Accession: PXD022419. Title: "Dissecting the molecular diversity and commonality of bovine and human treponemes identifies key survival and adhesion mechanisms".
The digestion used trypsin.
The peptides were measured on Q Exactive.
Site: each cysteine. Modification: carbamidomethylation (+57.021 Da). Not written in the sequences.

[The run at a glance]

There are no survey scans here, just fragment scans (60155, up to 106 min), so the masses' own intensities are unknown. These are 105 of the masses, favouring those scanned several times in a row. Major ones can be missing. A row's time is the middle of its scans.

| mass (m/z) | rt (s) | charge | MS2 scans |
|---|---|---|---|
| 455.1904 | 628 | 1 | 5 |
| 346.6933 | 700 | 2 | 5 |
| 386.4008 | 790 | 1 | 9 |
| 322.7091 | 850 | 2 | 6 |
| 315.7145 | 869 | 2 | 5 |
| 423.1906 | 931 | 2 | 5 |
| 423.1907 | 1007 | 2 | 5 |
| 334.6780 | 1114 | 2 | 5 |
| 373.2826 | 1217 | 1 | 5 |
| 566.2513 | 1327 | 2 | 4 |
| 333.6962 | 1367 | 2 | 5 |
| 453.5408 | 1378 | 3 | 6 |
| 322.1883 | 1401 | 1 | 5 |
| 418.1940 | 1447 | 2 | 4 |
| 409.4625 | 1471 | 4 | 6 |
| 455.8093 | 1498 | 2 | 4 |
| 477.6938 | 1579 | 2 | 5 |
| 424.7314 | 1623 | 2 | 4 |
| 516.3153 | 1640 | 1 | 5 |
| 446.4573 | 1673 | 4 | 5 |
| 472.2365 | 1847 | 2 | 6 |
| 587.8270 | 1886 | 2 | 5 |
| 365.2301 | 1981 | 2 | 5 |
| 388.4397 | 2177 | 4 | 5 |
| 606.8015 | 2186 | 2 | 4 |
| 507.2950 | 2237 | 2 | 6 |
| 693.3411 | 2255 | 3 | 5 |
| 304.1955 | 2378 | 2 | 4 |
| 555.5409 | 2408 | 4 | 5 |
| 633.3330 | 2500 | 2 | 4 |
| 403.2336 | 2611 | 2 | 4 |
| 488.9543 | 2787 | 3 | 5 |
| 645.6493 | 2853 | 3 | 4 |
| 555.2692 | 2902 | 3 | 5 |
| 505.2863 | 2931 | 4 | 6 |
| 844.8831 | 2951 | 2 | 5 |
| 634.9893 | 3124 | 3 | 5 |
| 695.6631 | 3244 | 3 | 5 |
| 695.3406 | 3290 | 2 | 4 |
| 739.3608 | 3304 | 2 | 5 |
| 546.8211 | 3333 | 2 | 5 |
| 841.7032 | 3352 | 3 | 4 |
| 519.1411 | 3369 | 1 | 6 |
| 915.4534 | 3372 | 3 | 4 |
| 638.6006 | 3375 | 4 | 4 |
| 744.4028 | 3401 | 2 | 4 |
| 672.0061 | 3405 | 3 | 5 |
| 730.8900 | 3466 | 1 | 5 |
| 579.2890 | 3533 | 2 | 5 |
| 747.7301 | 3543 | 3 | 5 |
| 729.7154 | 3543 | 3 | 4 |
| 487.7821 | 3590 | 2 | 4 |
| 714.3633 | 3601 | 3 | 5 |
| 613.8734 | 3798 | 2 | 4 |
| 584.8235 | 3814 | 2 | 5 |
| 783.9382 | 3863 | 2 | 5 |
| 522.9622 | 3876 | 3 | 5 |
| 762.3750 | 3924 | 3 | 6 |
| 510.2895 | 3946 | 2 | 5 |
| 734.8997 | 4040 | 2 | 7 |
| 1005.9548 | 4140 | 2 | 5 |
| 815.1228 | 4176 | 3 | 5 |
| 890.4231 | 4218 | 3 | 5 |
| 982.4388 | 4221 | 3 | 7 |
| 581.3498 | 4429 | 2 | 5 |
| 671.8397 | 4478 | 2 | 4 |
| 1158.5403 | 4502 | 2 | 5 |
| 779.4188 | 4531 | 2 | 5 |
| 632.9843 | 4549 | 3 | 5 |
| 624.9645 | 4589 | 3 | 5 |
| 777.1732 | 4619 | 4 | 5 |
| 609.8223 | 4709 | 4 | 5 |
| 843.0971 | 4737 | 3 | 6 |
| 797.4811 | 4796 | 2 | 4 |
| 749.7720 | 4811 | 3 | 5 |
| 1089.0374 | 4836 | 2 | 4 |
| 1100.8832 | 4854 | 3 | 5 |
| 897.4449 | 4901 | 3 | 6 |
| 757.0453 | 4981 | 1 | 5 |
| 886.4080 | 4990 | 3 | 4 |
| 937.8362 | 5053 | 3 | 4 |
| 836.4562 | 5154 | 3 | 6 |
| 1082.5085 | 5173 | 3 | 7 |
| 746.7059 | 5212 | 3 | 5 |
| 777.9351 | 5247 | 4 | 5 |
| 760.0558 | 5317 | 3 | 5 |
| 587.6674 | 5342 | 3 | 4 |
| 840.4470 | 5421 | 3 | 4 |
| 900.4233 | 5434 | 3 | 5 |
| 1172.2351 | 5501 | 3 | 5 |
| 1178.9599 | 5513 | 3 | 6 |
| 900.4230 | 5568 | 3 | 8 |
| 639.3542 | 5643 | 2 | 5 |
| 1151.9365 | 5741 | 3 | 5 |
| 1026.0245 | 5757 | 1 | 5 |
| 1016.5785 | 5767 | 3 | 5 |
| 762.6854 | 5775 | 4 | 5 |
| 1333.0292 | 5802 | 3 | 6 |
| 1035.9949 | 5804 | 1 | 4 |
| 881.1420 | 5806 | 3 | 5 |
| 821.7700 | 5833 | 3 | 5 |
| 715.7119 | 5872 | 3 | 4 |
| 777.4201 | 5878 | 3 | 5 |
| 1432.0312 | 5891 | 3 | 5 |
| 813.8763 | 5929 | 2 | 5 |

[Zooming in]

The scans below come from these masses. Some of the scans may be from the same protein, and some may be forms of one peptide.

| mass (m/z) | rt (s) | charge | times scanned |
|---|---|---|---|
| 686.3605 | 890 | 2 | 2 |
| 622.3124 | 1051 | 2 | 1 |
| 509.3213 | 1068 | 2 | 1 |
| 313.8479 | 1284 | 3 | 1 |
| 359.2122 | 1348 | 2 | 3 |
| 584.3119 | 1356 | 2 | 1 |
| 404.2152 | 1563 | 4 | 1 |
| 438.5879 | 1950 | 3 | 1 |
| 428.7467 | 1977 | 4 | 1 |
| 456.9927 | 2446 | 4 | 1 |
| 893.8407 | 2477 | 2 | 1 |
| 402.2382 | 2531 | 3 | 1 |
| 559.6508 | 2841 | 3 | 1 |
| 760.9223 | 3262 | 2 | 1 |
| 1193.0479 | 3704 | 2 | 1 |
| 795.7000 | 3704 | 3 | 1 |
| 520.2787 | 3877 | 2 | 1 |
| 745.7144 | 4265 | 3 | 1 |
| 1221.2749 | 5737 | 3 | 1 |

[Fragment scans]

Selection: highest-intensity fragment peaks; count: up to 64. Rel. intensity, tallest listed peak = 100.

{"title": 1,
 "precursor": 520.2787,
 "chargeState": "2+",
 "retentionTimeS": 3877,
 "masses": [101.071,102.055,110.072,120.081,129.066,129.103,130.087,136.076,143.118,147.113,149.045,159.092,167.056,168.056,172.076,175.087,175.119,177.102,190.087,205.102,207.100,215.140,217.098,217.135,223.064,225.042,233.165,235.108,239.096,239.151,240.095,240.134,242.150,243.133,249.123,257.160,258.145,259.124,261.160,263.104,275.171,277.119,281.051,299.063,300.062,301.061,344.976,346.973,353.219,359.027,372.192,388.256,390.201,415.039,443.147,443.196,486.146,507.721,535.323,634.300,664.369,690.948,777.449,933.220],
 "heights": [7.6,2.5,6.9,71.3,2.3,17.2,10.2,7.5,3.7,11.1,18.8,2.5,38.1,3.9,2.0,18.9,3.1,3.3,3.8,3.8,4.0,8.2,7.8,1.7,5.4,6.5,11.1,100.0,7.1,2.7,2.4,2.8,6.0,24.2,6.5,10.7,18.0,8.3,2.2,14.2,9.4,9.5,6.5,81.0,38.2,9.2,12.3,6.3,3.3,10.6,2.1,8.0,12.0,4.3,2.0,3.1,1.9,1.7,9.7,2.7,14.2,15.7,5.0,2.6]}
Identified fragments: 235.11 (a2), 120.08 (imm. F), 258.15 (y2-NH3), 129.10 (y1-H2O), 263.10 (b2), 664.37 (y5), 390.20 (internal FIE), 147.11 (y1), 257.16 (y2-H2O), 130.09 (y1-NH3), 535.32 (y4), 275.17 (y2), 388.26 (y3), 101.07 (imm. Q), 777.45 (y6), 102.06 (imm. E), 372.19 (internal FIE-H2O)
Sequence: DFIEFLQK (almost certain, 99%)

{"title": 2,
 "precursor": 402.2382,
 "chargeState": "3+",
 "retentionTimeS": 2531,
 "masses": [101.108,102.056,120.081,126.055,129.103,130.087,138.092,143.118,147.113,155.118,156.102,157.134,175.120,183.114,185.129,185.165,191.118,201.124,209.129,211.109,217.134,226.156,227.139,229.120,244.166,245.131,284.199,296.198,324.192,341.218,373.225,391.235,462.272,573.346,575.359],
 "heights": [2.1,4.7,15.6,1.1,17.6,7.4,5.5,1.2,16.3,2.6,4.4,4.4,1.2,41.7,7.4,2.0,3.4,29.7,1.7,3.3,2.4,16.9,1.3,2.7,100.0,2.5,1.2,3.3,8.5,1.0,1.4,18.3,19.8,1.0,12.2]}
Identified fragments: 244.17 (y2), 183.11 (b2-H2O), 201.12 (b2), 391.24 (y3), 129.10 (y1-H2O), 226.16 (y2-H2O), 147.11 (y1), 120.08 (imm. F), 130.09 (y1-NH3), 102.06 (imm. E), 101.11 (imm. K), 373.23 (y3-H2O), 227.14 (y2-NH3)
Sequence: SLELVKSGFPK (about even, 45%) or something else (about even, 55%)

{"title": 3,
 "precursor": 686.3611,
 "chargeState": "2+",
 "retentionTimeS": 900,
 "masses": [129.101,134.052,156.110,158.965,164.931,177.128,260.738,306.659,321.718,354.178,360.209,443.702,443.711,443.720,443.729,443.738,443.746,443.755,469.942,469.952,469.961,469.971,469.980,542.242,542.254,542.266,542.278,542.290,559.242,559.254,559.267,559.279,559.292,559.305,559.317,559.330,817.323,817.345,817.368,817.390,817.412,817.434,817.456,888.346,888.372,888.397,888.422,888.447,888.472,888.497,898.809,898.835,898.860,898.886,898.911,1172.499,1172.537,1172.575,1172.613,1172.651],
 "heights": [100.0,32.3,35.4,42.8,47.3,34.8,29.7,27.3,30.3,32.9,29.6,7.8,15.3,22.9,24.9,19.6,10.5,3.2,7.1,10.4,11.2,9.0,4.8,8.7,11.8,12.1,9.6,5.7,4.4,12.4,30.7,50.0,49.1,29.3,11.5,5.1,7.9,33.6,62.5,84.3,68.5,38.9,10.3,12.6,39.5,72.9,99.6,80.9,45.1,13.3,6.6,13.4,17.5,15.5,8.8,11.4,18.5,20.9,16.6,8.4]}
Identified fragments: 888.42 (y10), 817.39 (y9), 354.18 (b4-NH3), 1172.58 (y13)
Sequence: KAGNLAGQGGNAGTR (about even, 60%) or something else (about even, 40%)

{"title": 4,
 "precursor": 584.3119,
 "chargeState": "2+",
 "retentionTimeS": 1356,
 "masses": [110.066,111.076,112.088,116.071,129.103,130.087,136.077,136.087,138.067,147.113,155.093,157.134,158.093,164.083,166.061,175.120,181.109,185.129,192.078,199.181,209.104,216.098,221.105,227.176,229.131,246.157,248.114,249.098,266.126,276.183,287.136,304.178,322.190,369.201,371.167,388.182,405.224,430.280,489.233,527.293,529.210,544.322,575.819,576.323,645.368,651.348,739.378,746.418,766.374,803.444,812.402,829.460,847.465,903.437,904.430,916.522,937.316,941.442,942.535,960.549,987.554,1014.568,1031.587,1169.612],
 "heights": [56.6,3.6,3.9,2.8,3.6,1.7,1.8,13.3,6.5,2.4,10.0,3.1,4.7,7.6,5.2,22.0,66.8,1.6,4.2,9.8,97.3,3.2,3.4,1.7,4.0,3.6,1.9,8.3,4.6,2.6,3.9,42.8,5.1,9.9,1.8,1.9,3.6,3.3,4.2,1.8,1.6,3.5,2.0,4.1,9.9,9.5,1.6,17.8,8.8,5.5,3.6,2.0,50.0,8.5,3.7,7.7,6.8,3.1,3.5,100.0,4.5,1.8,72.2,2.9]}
Identified fragments: 175.12 (y1), 369.20 (y3), 199.18 (a2), 158.09 (y1-NH3), 112.09 (imm. R-NH3), 812.40 (y7), 941.44 (y8), 227.18 (b2)
Sequence: IIESQIDHGR (highly likely, 90%)
Looks chimeric with: HALTTTNAIAR/2 at m/z 584.83, with 209.10 (b2), 246.16 (y2), 322.19 (b3), 430.28 (y4), 544.32 (y5), 645.37 (y6), 739.38 (b7), 746.42 (y7), 847.47 (y8), 960.55 (y9), 1031.59 (y10)

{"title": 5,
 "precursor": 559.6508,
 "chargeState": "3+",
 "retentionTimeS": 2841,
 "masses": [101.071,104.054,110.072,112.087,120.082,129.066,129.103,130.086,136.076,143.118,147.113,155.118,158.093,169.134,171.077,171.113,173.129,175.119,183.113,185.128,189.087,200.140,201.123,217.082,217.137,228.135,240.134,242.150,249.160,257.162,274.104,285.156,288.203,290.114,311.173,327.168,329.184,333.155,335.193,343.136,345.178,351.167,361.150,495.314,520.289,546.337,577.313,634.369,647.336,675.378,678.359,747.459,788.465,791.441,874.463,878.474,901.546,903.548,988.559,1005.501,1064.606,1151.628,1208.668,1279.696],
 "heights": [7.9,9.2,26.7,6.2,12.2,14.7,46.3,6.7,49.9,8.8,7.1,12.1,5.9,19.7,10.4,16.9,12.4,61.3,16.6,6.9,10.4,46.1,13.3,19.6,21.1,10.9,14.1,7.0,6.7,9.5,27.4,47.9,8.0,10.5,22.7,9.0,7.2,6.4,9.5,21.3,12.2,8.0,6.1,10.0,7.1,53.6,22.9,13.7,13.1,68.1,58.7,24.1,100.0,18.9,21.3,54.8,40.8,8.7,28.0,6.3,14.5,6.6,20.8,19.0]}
Identified fragments: 788.47 (y7), 675.38 (y6), 175.12 (y1), 546.34 (y5), 136.08 (imm. Y), 285.16 (b3), 200.14 (internal NI-CO), 901.55 (y8), 1208.67 (y11), 1279.70 (y12), 171.11 (b2), 129.07 (internal AG), 1064.61 (y9), 228.14 (internal NI), 257.16 (a3), 143.12 (a2), 101.07 (internal AG-CO), 329.18 (internal IAGS), 242.15 (internal IAG), 185.13 (internal IA), 112.09 (imm. R-NH3), 158.09 (y1-NH3)
Sequence: IGNIAGSYILEGSVKR (almost certain, 99%)
Looks chimeric with: TDGVISVLSTK/2 at m/z 560.32, with 147.11 (y1), 217.08 (b2), 274.10 (b3), 335.19 (y3), 747.46 (y7), 903.55 (y9)

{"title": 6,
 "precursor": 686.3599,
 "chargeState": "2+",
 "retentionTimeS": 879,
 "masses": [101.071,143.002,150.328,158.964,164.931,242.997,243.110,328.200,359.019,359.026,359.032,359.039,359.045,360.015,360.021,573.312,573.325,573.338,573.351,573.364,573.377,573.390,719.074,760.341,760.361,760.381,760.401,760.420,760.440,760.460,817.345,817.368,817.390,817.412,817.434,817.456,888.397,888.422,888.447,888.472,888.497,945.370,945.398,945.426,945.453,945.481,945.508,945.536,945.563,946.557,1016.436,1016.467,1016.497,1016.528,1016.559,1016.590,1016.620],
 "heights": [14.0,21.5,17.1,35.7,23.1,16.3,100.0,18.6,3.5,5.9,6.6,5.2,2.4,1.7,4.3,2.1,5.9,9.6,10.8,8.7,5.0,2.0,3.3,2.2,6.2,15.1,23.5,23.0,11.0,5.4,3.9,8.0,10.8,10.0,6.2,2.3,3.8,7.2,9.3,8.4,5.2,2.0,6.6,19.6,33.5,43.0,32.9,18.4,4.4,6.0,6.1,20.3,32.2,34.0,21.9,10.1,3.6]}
Identified fragments: 243.11 (b3), 945.48 (y10), 1016.53 (y11), 760.40 (y8), 101.07 (a2), 888.47 (y9)
Sequence: AGNLAGQGGNAGTRK (highly likely, 90%)

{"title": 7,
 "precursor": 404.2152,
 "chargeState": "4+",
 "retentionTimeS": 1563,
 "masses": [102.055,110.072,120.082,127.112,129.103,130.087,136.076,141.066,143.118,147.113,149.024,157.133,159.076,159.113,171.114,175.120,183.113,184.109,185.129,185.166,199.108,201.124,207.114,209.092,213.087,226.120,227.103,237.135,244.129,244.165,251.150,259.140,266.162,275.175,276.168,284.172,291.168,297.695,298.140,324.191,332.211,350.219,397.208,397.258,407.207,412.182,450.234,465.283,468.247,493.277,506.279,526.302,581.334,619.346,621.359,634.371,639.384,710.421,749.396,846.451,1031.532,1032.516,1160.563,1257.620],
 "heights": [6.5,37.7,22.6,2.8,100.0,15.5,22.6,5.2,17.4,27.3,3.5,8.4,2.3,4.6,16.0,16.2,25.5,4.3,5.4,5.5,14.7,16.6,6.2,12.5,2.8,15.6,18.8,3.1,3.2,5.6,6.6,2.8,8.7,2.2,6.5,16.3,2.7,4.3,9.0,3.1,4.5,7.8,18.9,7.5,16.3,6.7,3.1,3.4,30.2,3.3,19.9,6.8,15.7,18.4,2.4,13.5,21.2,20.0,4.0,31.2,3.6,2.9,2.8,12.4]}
Identified fragments: 846.45 (y7), 506.28 (y4), 201.12 (a2), 407.21 (y3), 175.12 (y1), 634.37 (y5), 1257.62 (y11), 102.06 (imm. E), 276.17 (y2), 749.40 (y6), 1031.53 (y9), 259.14 (y2-NH3), 1160.56 (y10)
Sequence: IDKPEANPDKVMTR (almost certain, 99%)

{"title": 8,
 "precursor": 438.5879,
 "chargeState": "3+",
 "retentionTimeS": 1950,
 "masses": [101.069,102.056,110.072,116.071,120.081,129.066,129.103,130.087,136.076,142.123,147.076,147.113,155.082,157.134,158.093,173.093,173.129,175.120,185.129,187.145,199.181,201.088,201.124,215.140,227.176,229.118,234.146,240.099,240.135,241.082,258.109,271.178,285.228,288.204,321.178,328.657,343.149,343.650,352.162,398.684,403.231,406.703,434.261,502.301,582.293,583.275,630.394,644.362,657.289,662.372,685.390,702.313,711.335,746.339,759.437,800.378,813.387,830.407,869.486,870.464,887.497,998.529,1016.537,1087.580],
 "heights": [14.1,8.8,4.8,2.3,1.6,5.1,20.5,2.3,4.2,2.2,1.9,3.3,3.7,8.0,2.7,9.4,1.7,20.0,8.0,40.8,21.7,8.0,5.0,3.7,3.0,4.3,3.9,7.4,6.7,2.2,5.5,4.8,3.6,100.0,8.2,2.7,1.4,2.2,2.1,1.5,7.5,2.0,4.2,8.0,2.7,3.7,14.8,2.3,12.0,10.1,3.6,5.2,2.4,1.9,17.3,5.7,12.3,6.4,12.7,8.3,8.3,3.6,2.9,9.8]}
Identified fragments: 288.20 (y2), 199.18 (a2), 175.12 (y1), 759.44 (y6), 630.39 (y5), 869.49 (y7-H2O), 1087.58 (y9), 173.09 (internal AE-CO), 102.06 (imm. E), 887.50 (y7), 870.46 (y7-NH3), 185.13 (internal LA), 201.09 (internal AE), 502.30 (y4), 157.13 (internal LA-CO), 403.23 (y3), 240.10 (internal EQ-H2O), 258.11 (internal EQ), 201.12 (internal DI-CO), 271.18 (y2-NH3), 229.12 (internal DI), 998.53 (y8-H2O), 227.18 (b2), 1016.54 (y8), 158.09 (y1-NH3)
Sequence: ILAEQEKVDIR (more likely than not, 70%) or LLAEQEKVDIR (less likely, 25%)
Leucine and isoleucine cannot be told apart here.

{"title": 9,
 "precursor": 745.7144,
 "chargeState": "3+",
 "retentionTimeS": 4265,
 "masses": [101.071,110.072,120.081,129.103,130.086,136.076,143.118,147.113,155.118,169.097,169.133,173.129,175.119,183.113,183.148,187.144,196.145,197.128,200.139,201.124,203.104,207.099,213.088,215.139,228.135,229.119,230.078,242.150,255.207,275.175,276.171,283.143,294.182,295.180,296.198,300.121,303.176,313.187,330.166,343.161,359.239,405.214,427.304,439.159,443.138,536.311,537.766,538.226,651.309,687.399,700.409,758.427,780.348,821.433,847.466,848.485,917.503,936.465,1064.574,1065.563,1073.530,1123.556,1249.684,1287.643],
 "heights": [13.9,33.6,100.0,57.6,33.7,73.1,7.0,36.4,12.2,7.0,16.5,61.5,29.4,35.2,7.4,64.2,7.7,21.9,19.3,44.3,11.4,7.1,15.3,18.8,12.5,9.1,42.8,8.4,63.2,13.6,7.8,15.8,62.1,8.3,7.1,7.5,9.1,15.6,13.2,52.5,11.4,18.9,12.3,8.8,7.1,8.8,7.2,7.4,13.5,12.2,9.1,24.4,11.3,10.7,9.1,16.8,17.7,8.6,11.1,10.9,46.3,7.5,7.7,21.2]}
Identified fragments: 120.08 (imm. F), 136.08 (imm. Y), 187.14 (internal TL-CO), 294.18 (y2), 173.13 (a2), 129.10 (y1-H2O), 343.16 (internal LDN), 1073.53 (y9), 201.12 (b2), 230.08 (internal DN), 147.11 (y1), 183.11 (b2-H2O), 130.09 (y1-NH3), 110.07 (imm. H), 197.13 (internal TL-H2O), 1287.64 (y11), 200.14 (internal NL-CO), 405.21 (y3-H2O), 215.14 (internal TL), 330.17 (internal TLD), 228.14 (internal NL), 821.43 (y7), 229.12 (internal LD), 439.16 (internal HDGE), 536.31 (y4), 936.47 (y8), 276.17 (y2-H2O), 296.20 (b3-H2O)
Sequence: VTLDNLYETIHDGEVLEFK (highly likely, 90%)
Looks chimeric with: QLALFTQTLDALR/2 at m/z 745.43, with 175.12 (y1), 242.15 (b2), 313.19 (b3), 359.24 (y3), 917.50 (y8), 1064.57 (y9)

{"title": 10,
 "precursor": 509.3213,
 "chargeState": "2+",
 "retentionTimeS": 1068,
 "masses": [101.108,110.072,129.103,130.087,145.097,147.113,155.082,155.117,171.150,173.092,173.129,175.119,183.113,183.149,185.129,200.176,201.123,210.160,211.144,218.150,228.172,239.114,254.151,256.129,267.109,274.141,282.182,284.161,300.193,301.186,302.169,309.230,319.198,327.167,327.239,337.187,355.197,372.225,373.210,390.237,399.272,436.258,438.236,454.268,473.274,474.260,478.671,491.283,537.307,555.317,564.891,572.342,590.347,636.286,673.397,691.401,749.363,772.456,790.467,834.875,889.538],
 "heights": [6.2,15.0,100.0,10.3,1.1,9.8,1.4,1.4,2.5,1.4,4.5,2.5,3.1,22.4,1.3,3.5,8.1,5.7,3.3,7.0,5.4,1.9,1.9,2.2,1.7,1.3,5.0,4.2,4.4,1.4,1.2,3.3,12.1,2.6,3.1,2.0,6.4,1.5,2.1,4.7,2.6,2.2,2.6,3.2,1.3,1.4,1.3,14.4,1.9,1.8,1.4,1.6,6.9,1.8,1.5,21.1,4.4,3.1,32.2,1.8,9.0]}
Identified fragments: 129.10 (y1-H2O), 790.47 (y8), 691.40 (y7), 491.28 (y5), 319.20 (y3), 130.09 (y1-NH3), 147.11 (y1), 889.54 (y9), 201.12 (y2-NH3), 218.15 (y2), 590.35 (y6), 101.11 (a1), 210.16 (b2-H2O), 228.17 (b2), 282.18 (internal VVT-H2O), 390.24 (y4), 300.19 (internal VVT), 200.18 (a2), 309.23 (b3-H2O), 211.14 (b2-NH3), 327.24 (b3), 772.46 (y8-H2O), 256.13 (internal TAT-H2O), 373.21 (y4-NH3), 572.34 (y6-H2O), 372.23 (y4-H2O), 673.40 (y7-H2O), 173.09 (internal TA), 155.08 (internal TA-H2O), 301.19 (y3-H2O), 474.26 (y5-NH3), 274.14 (internal TAT), 473.27 (y5-H2O), 302.17 (y3-NH3), 145.10 (internal TA-CO)
Sequence: KVVTVTATAK (almost certain, 99%)

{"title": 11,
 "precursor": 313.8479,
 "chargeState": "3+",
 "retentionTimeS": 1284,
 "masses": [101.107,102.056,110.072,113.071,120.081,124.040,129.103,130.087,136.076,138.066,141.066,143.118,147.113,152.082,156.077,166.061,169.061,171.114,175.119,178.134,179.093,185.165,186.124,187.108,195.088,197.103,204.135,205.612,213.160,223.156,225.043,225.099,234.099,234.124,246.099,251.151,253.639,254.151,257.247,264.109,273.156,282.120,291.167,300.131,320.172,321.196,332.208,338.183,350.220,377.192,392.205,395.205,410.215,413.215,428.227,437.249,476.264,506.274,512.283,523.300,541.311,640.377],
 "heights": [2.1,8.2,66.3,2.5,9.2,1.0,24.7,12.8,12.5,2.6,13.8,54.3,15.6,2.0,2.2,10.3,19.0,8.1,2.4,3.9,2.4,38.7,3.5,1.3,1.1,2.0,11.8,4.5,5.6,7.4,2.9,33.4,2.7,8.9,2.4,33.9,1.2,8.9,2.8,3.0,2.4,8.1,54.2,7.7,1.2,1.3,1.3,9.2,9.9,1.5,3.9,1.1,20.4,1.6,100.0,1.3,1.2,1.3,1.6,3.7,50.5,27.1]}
Identified fragments: 428.23 (y4), 110.07 (imm. H), 143.12 (internal GI-CO), 291.17 (y3), 541.31 (y5), 185.17 (internal IV-CO), 251.15 (internal LH), 225.10 (internal HS), 640.38 (y6), 129.10 (y1-H2O), 410.22 (y4-H2O), 169.06 (b2-H2O), 147.11 (y1), 130.09 (y1-NH3), 204.14 (y2), 350.22 (internal VLH), 338.18 (internal LHS), 102.06 (a1), 282.12 (internal HSG), 171.11 (internal GI), 223.16 (internal LH-CO), 213.16 (internal IV), 205.61 (y4-H2O^2), 523.30 (y5-H2O), 186.12 (y2-H2O), 264.11 (internal HSG-H2O), 273.16 (y3-H2O), 101.11 (imm. K), 197.10 (internal HS-CO), 437.25 (internal VLHS), 187.11 (y2-NH3), 320.17 (internal LHS-H2O), 395.21 (internal LHSG)
Sequence: EGIVLHSGK (almost certain, 99%)

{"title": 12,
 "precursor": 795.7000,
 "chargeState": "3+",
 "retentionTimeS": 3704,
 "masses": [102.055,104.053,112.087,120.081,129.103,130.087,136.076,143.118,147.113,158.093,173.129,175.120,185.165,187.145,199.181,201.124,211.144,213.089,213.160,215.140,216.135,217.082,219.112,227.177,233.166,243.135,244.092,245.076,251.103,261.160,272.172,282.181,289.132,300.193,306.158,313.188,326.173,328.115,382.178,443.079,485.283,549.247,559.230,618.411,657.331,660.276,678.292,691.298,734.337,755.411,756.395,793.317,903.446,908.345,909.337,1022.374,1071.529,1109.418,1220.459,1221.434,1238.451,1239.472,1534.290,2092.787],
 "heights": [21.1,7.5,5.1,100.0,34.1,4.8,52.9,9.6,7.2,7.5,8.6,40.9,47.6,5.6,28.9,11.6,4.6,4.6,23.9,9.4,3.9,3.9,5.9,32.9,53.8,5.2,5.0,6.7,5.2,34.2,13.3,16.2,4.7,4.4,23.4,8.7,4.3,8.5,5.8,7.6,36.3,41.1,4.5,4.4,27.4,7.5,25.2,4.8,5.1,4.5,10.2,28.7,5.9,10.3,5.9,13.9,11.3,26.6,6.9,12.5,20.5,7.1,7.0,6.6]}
Identified fragments: 136.08 (imm. Y), 185.17 (a2), 549.25 (y5), 175.12 (y1), 227.18 (internal LI), 199.18 (internal LI-CO), 793.32 (y7), 1109.42 (y10), 678.29 (y6), 213.16 (b2), 306.16 (y2), 102.06 (imm. E), 1238.45 (y11), 282.18 (b3-H2O), 1221.43 (y11-NH3), 201.12 (internal SL), 908.35 (y8), 215.14 (internal TL), 173.13 (internal SL-CO), 660.28 (y6-H2O), 104.05 (imm. M), 158.09 (y1-NH3), 1220.46 (y11-H2O), 245.08 (internal DE), 903.45 (b8-H2O), 187.15 (internal TL-CO), 243.14 (internal IE), 112.09 (imm. R-NH3), 244.09 (internal EGG), 289.13 (y2-NH3), 300.19 (b3), 217.08 (internal ES)
Sequence: LVSLYDETLIESNDDEGGEMR (almost certain, 99%)

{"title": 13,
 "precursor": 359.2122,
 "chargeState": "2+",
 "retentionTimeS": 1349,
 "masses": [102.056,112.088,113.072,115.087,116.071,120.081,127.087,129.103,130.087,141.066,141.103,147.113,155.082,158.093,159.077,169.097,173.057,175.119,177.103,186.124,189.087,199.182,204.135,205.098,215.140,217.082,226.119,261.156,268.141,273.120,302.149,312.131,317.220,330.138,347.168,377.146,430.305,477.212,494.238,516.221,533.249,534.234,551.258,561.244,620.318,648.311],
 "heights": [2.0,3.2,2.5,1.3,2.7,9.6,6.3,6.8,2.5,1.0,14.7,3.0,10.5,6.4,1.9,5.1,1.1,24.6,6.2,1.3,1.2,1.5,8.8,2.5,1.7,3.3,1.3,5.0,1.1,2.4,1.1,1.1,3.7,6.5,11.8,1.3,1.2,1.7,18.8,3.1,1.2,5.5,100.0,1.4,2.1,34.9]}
Identified fragments: 204.14 (y2), 129.10 (y1-H2O), 317.22 (y3), 147.11 (y1), 130.09 (y1-NH3), 102.06 (imm. E), 159.08 (b2), 186.12 (y2-H2O), 430.31 (y4), 141.07 (b2-H2O)
Sequence: ASELIGK (highly likely, 90%)
Looks chimeric with: APGFGDR/2 at m/z 360.18, with 169.10 (b2), 175.12 (y1), 226.12 (b3), 347.17 (y3), 494.24 (y4), 551.26 (y5), 648.31 (y6)

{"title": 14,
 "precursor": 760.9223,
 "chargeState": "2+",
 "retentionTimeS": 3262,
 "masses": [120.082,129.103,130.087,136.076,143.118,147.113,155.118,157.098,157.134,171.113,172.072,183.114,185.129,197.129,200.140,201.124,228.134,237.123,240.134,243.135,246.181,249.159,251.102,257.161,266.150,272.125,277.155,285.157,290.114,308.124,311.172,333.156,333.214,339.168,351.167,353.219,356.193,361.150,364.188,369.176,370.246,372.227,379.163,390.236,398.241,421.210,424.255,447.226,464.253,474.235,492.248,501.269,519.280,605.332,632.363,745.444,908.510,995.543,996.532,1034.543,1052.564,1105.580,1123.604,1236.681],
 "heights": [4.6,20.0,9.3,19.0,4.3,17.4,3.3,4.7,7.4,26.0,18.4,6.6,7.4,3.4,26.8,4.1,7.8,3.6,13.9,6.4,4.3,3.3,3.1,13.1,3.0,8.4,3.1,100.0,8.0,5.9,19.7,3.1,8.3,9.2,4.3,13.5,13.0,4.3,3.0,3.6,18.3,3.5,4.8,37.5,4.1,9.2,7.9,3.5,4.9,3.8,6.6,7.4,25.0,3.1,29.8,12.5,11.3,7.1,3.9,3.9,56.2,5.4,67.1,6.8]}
Against scan 5, the neutral mass is about 156.10 Da lighter. The peaks in common include scan 5's b2 and b3. Moved by the same mass: scan 5's y5 to 390.24 (y4 here), y6 to 519.28 (y5 here), y7 to 632.36 (y6 here), y8 to 745.44 (y7 here), y9 to 908.51 (y8 here).
Identified fragments: 285.16 (b3), 1123.60 (y11), 1052.56 (y10), 390.24 (y4), 632.36 (y6), 200.14 (internal NI-CO), 171.11 (b2), 519.28 (y5), 129.10 (y1-H2O), 136.08 (imm. Y), 172.07 (internal GN), 370.25 (a4), 147.11 (y1), 257.16 (a3), 356.19 (internal GNIA), 745.44 (y7), 908.51 (y8), 130.09 (y1-NH3), 421.21 (internal GSYI), 333.21 (y3), 290.11 (internal GSY-H2O), 228.13 (internal NI), 501.27 (y5-H2O), 185.13 (internal IA), 157.13 (internal IA-CO), 995.54 (y9), 1236.68 (y12), 243.14 (internal LE), 308.12 (internal GSY), 379.16 (internal AGSY), 143.12 (a2), 246.18 (y2), 398.24 (b4), 372.23 (y4-H2O), 249.16 (internal YI-CO), 251.10 (internal SY), 277.16 (internal YI), 364.19 (internal SYI)
Sequence: IGNIAGSYILEGSVK (almost certain, 99%)

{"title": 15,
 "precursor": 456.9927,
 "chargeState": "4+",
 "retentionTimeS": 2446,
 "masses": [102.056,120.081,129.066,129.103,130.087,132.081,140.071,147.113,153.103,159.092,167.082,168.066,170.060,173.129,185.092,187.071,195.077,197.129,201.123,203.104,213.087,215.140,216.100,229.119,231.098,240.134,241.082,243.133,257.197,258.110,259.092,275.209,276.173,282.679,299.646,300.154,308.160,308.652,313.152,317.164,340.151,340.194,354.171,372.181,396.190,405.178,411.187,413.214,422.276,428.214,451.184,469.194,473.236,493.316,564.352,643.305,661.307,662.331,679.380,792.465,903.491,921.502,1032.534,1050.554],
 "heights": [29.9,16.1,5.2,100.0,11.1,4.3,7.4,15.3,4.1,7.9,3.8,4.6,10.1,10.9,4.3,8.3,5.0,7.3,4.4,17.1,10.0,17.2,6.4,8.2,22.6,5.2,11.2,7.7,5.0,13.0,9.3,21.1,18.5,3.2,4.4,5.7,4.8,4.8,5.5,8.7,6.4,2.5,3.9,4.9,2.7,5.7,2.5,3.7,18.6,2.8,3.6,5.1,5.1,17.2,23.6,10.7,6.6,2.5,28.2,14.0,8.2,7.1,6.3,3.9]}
Identified fragments: 129.10 (y1-H2O), 102.06 (a1), 275.21 (y2), 215.14 (a2), 120.08 (imm. F), 147.11 (y1), 130.09 (y1-NH3), 903.49 (y8-H2O), 243.13 (b2), 921.50 (y8), 300.15 (b3), 240.13 (y4^2), 257.20 (y2-H2O), 1050.55 (y9-H2O)
Sequence: EIGADSLAFISLEGM[+15.9949]KK (more likely than not, 70%) or something else (less likely, 30%)

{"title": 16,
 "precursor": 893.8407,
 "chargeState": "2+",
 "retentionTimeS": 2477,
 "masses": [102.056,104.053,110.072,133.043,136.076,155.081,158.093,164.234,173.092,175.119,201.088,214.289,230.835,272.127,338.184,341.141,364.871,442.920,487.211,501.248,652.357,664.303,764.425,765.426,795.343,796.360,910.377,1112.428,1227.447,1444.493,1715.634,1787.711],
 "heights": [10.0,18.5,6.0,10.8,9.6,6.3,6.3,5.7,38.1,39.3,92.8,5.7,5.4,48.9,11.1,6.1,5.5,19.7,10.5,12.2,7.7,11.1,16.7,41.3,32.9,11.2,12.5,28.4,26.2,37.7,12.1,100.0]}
Identified fragments: 201.09 (b2), 272.13 (b3), 175.12 (y1), 173.09 (a2), 1444.49 (y11), 795.34 (y5), 1112.43 (y8), 1227.45 (y9), 104.05 (imm. M), 910.38 (y6), 501.25 (y3), 1715.63 (y14), 664.30 (y4), 338.18 (y2), 133.04 (imm. C(cam)), 102.06 (imm. E), 136.08 (imm. Y), 158.09 (y1-NH3)
Sequence: AEAAGCDSDDMYYYR (almost certain, 99%)

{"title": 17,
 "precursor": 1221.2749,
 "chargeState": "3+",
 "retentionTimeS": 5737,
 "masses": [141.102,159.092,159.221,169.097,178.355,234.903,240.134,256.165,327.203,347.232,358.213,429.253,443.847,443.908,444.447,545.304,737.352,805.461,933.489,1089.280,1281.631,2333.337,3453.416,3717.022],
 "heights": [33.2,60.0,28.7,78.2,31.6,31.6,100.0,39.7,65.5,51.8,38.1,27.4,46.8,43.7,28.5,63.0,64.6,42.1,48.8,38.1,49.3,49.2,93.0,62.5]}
Identified fragments: 240.13 (internal PAA), 327.20 (b4), 545.30 (b6), 159.09 (imm. W), 347.23 (y3), 1281.63 (b13), 933.49 (y9), 256.17 (b3)
Sequence: AALAFAPDDPALQWYPAAMLAQMGDIEGASEILSK (about even, 60%) or something else (about even, 40%)

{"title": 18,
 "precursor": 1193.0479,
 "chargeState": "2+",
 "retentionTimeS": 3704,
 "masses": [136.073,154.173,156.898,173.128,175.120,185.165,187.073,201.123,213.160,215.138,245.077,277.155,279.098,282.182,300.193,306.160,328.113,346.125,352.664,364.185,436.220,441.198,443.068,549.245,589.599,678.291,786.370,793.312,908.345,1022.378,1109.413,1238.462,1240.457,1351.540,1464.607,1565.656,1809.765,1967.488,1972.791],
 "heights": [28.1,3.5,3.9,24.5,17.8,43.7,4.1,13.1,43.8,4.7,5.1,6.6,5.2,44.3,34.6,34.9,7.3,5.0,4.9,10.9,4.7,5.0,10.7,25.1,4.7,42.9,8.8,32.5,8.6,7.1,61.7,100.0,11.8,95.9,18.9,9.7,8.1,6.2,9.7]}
The same neutral mass as scan 12, in a different charge state and at about the same time. Recurring here: scan 12's y1, y2, y5, y6, y7, y8, y10 and y11.
Identified fragments: 1238.46 (y11), 1351.54 (y12), 1109.41 (y10), 282.18 (b3-H2O), 213.16 (b2), 185.17 (a2), 678.29 (y6), 306.16 (y2), 300.19 (b3), 793.31 (y7), 136.07 (imm. Y), 549.25 (y5), 173.13 (internal SL-CO), 1464.61 (y13), 175.12 (y1), 201.12 (internal SL), 364.19 (internal SLY), 1565.66 (y14), 1972.79 (y17), 908.35 (y8), 1809.77 (y16), 328.11 (internal DET-H2O), 1022.38 (y9), 277.16 (internal LY), 279.10 (internal YD), 245.08 (internal DE), 346.13 (internal DET), 215.14 (internal TL), 187.07 (internal EG)
Sequence: LVSLYDETLIESNDDEGGEMR (almost certain, 99%)

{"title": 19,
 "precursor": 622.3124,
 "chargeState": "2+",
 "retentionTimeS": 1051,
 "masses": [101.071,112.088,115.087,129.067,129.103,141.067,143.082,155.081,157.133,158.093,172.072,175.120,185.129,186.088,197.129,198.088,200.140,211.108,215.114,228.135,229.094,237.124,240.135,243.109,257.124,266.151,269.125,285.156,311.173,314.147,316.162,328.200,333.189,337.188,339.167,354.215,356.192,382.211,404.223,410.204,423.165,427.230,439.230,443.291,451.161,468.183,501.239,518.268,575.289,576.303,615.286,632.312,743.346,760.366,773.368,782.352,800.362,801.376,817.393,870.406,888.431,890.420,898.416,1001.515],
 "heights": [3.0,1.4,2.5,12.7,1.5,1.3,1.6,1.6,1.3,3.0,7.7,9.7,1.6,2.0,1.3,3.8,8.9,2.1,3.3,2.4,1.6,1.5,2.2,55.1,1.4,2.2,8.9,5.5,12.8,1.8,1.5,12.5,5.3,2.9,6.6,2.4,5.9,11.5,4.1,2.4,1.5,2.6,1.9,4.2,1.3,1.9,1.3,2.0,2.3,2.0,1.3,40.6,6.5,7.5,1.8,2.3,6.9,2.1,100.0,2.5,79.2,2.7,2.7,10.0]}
Against scan 6, this peptide measures about 128.10 Da lighter. Recurring here: scan 6's b3. Shifted by that mass: scan 6's y8 to 632.31 (y7 here), y9 to 760.37 (y8 here), y10 to 817.39 (y9 here), y11 to 888.43 (y10 here).
Identified fragments: 817.39 (y9), 888.43 (y10), 243.11 (b3), 632.31 (y7), 129.07 (b2), 328.20 (a4), 1001.52 (y11), 175.12 (y1), 200.14 (internal NL-CO), 172.07 (internal GN), 760.37 (y8), 800.36 (y9-NH3), 339.17 (b4-NH3), 743.35 (y8-NH3), 356.19 (b4), 285.16 (internal GNL), 333.19 (y3), 404.22 (y4), 215.11 (a3), 158.09 (y1-NH3), 101.07 (a2), 427.23 (b5), 410.20 (b5-NH3), 228.14 (internal NL), 575.29 (y6), 186.09 (internal GQ), 518.27 (y5), 314.15 (internal AGQG), 229.09 (internal GGN), 185.13 (internal LA), 316.16 (y3-NH3), 112.09 (imm. R-NH3), 257.12 (internal AGQ), 157.13 (internal LA-CO), 501.24 (y5-NH3), 615.29 (y7-NH3)
Sequence: AGNLAGQGGNAGTR (almost certain, 99%)

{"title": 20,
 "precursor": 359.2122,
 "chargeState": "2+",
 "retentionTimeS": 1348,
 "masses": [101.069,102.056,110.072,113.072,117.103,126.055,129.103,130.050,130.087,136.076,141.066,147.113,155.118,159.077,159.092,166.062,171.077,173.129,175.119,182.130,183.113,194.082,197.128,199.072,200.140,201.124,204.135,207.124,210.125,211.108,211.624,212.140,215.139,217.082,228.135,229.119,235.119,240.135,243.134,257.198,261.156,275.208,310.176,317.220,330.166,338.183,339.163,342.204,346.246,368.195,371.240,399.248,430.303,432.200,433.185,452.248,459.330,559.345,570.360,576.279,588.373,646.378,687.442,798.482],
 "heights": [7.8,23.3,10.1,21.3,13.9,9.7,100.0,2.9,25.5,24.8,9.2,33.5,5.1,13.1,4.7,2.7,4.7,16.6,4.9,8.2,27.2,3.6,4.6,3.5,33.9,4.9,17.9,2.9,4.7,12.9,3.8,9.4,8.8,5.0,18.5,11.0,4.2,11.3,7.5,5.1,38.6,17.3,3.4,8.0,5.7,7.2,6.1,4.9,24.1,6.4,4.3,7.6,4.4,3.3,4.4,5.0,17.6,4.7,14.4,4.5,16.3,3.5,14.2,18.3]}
Same precursor as scan 13 and at about the same time. Shared peaks include that scan's b2, y1, y2, y3 and y4.
Identified fragments: 129.10 (y1-H2O), 147.11 (y1), 130.09 (y1-NH3), 102.06 (imm. E), 204.14 (y2), 159.08 (b2), 141.07 (b2-H2O), 317.22 (y3), 559.35 (y5), 430.30 (y4), 646.38 (y6)
Sequence: ASELIGK (almost certain, 99%)

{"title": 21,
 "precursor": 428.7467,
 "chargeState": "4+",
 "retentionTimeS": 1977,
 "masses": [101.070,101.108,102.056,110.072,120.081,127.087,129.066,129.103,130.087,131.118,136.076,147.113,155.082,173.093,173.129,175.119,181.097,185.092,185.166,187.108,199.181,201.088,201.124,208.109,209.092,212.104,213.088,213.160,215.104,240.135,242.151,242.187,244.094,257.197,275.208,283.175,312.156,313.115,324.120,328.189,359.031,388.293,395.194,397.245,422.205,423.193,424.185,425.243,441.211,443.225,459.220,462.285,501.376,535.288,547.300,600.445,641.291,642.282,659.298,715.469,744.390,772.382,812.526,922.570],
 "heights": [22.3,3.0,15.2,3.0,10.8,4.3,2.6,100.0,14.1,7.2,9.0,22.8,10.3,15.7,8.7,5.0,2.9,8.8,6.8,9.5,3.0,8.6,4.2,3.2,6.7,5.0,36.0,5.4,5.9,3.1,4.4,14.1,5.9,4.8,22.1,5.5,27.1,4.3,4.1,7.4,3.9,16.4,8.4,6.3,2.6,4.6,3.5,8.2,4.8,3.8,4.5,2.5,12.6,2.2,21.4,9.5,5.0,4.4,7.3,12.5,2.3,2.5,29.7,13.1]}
Identified fragments: 129.10 (y1-H2O), 812.53 (y7), 312.16 (b3-NH3), 147.11 (y1), 101.07 (imm. Q), 275.21 (y2), 388.29 (y3), 173.09 (a2), 102.06 (imm. E), 130.09 (y1-NH3), 922.57 (y8-H2O), 501.38 (y4), 715.47 (y6), 600.45 (y5), 201.09 (b2), 425.24 (internal PDVI), 328.19 (internal DVI), 659.30 (b6), 641.29 (b6-H2O), 257.20 (y2-H2O), 459.22 (internal KNES), 642.28 (b6-NH3), 443.23 (b4), 101.11 (imm. K), 772.38 (b7), 462.29 (y8-NH3^2), 744.39 (a7)
Sequence: AEKNESLQPDVILKK (almost certain, 99%)

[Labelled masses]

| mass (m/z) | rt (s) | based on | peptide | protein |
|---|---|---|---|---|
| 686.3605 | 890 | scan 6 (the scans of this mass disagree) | AGNLAGQGGNAGTRK | infB |
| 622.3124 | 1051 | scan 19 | AGNLAGQGGNAGTR | infB |
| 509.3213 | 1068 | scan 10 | KVVTVTATAK | infB |
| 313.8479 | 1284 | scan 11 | EGIVLHSGK | infB |
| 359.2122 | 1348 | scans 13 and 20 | ASELIGK | infB |
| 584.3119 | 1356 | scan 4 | IIESQIDHGR | infB |
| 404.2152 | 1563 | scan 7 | IDKPEANPDKVMTR | infB |
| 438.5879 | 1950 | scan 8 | ILAEQEKVDIR (I or L uncertain) | infB |
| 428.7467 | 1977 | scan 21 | AEKNESLQPDVILKK | infB |
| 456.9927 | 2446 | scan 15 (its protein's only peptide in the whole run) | EIGADSLAFISLEGM[+15.9949]KK (uncertain) | purF, if the peptide is right (rests on one peptide) |
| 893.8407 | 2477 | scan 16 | AEAAGCDSDDMYYYR | TPR repeat-containing protein TP_0095 (A0A0B7GRR9) |
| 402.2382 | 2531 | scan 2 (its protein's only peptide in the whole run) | SLELVKSGFPK (only a guess) | metE, if the peptide is right (rests on one peptide) |
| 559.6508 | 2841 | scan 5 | IGNIAGSYILEGSVKR | infB |
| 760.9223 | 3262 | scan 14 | IGNIAGSYILEGSVK | infB |
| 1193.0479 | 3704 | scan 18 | LVSLYDETLIESNDDEGGEMR | infB |
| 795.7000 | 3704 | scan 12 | LVSLYDETLIESNDDEGGEMR | infB |
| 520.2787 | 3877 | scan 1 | DFIEFLQK | TPR repeat-containing protein TP_0095 (A0A0B7GRR9) |
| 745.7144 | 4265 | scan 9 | VTLDNLYETIHDGEVLEFK | infB |
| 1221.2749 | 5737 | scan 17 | AALAFAPDDPALQWYPAAMLAQMGDIEGASEILSK (uncertain) | TPR repeat-containing protein TP_0095 (A0A0B7GRR9), if the peptide is right |

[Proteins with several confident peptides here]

- Scans 1 and 16: 2 peptides of TPR repeat-containing protein TP_0095 (FUT82_03915, A0A0B7GRR9, Treponema phagedenis). These scans cover residues 360-374 and 476-483 of its 622 residues. Scan 17 may belong here too.
- Scans 4, 5, 6, 7, 8, 9, 10, 11, 12, 13, 14, 18, 19, 20 and 21: 13 peptides of Translation initiation factor IF-2 (infB, A0AAE6IRQ9, Treponema phagedenis). These scans cover residues 2-16, 57-66, 160-174, 321-327, 359-379, 491-504, 560-569, 663-681, 748-758, 801-816 and 825-833 of its 896 residues. Scan 3 may belong here too.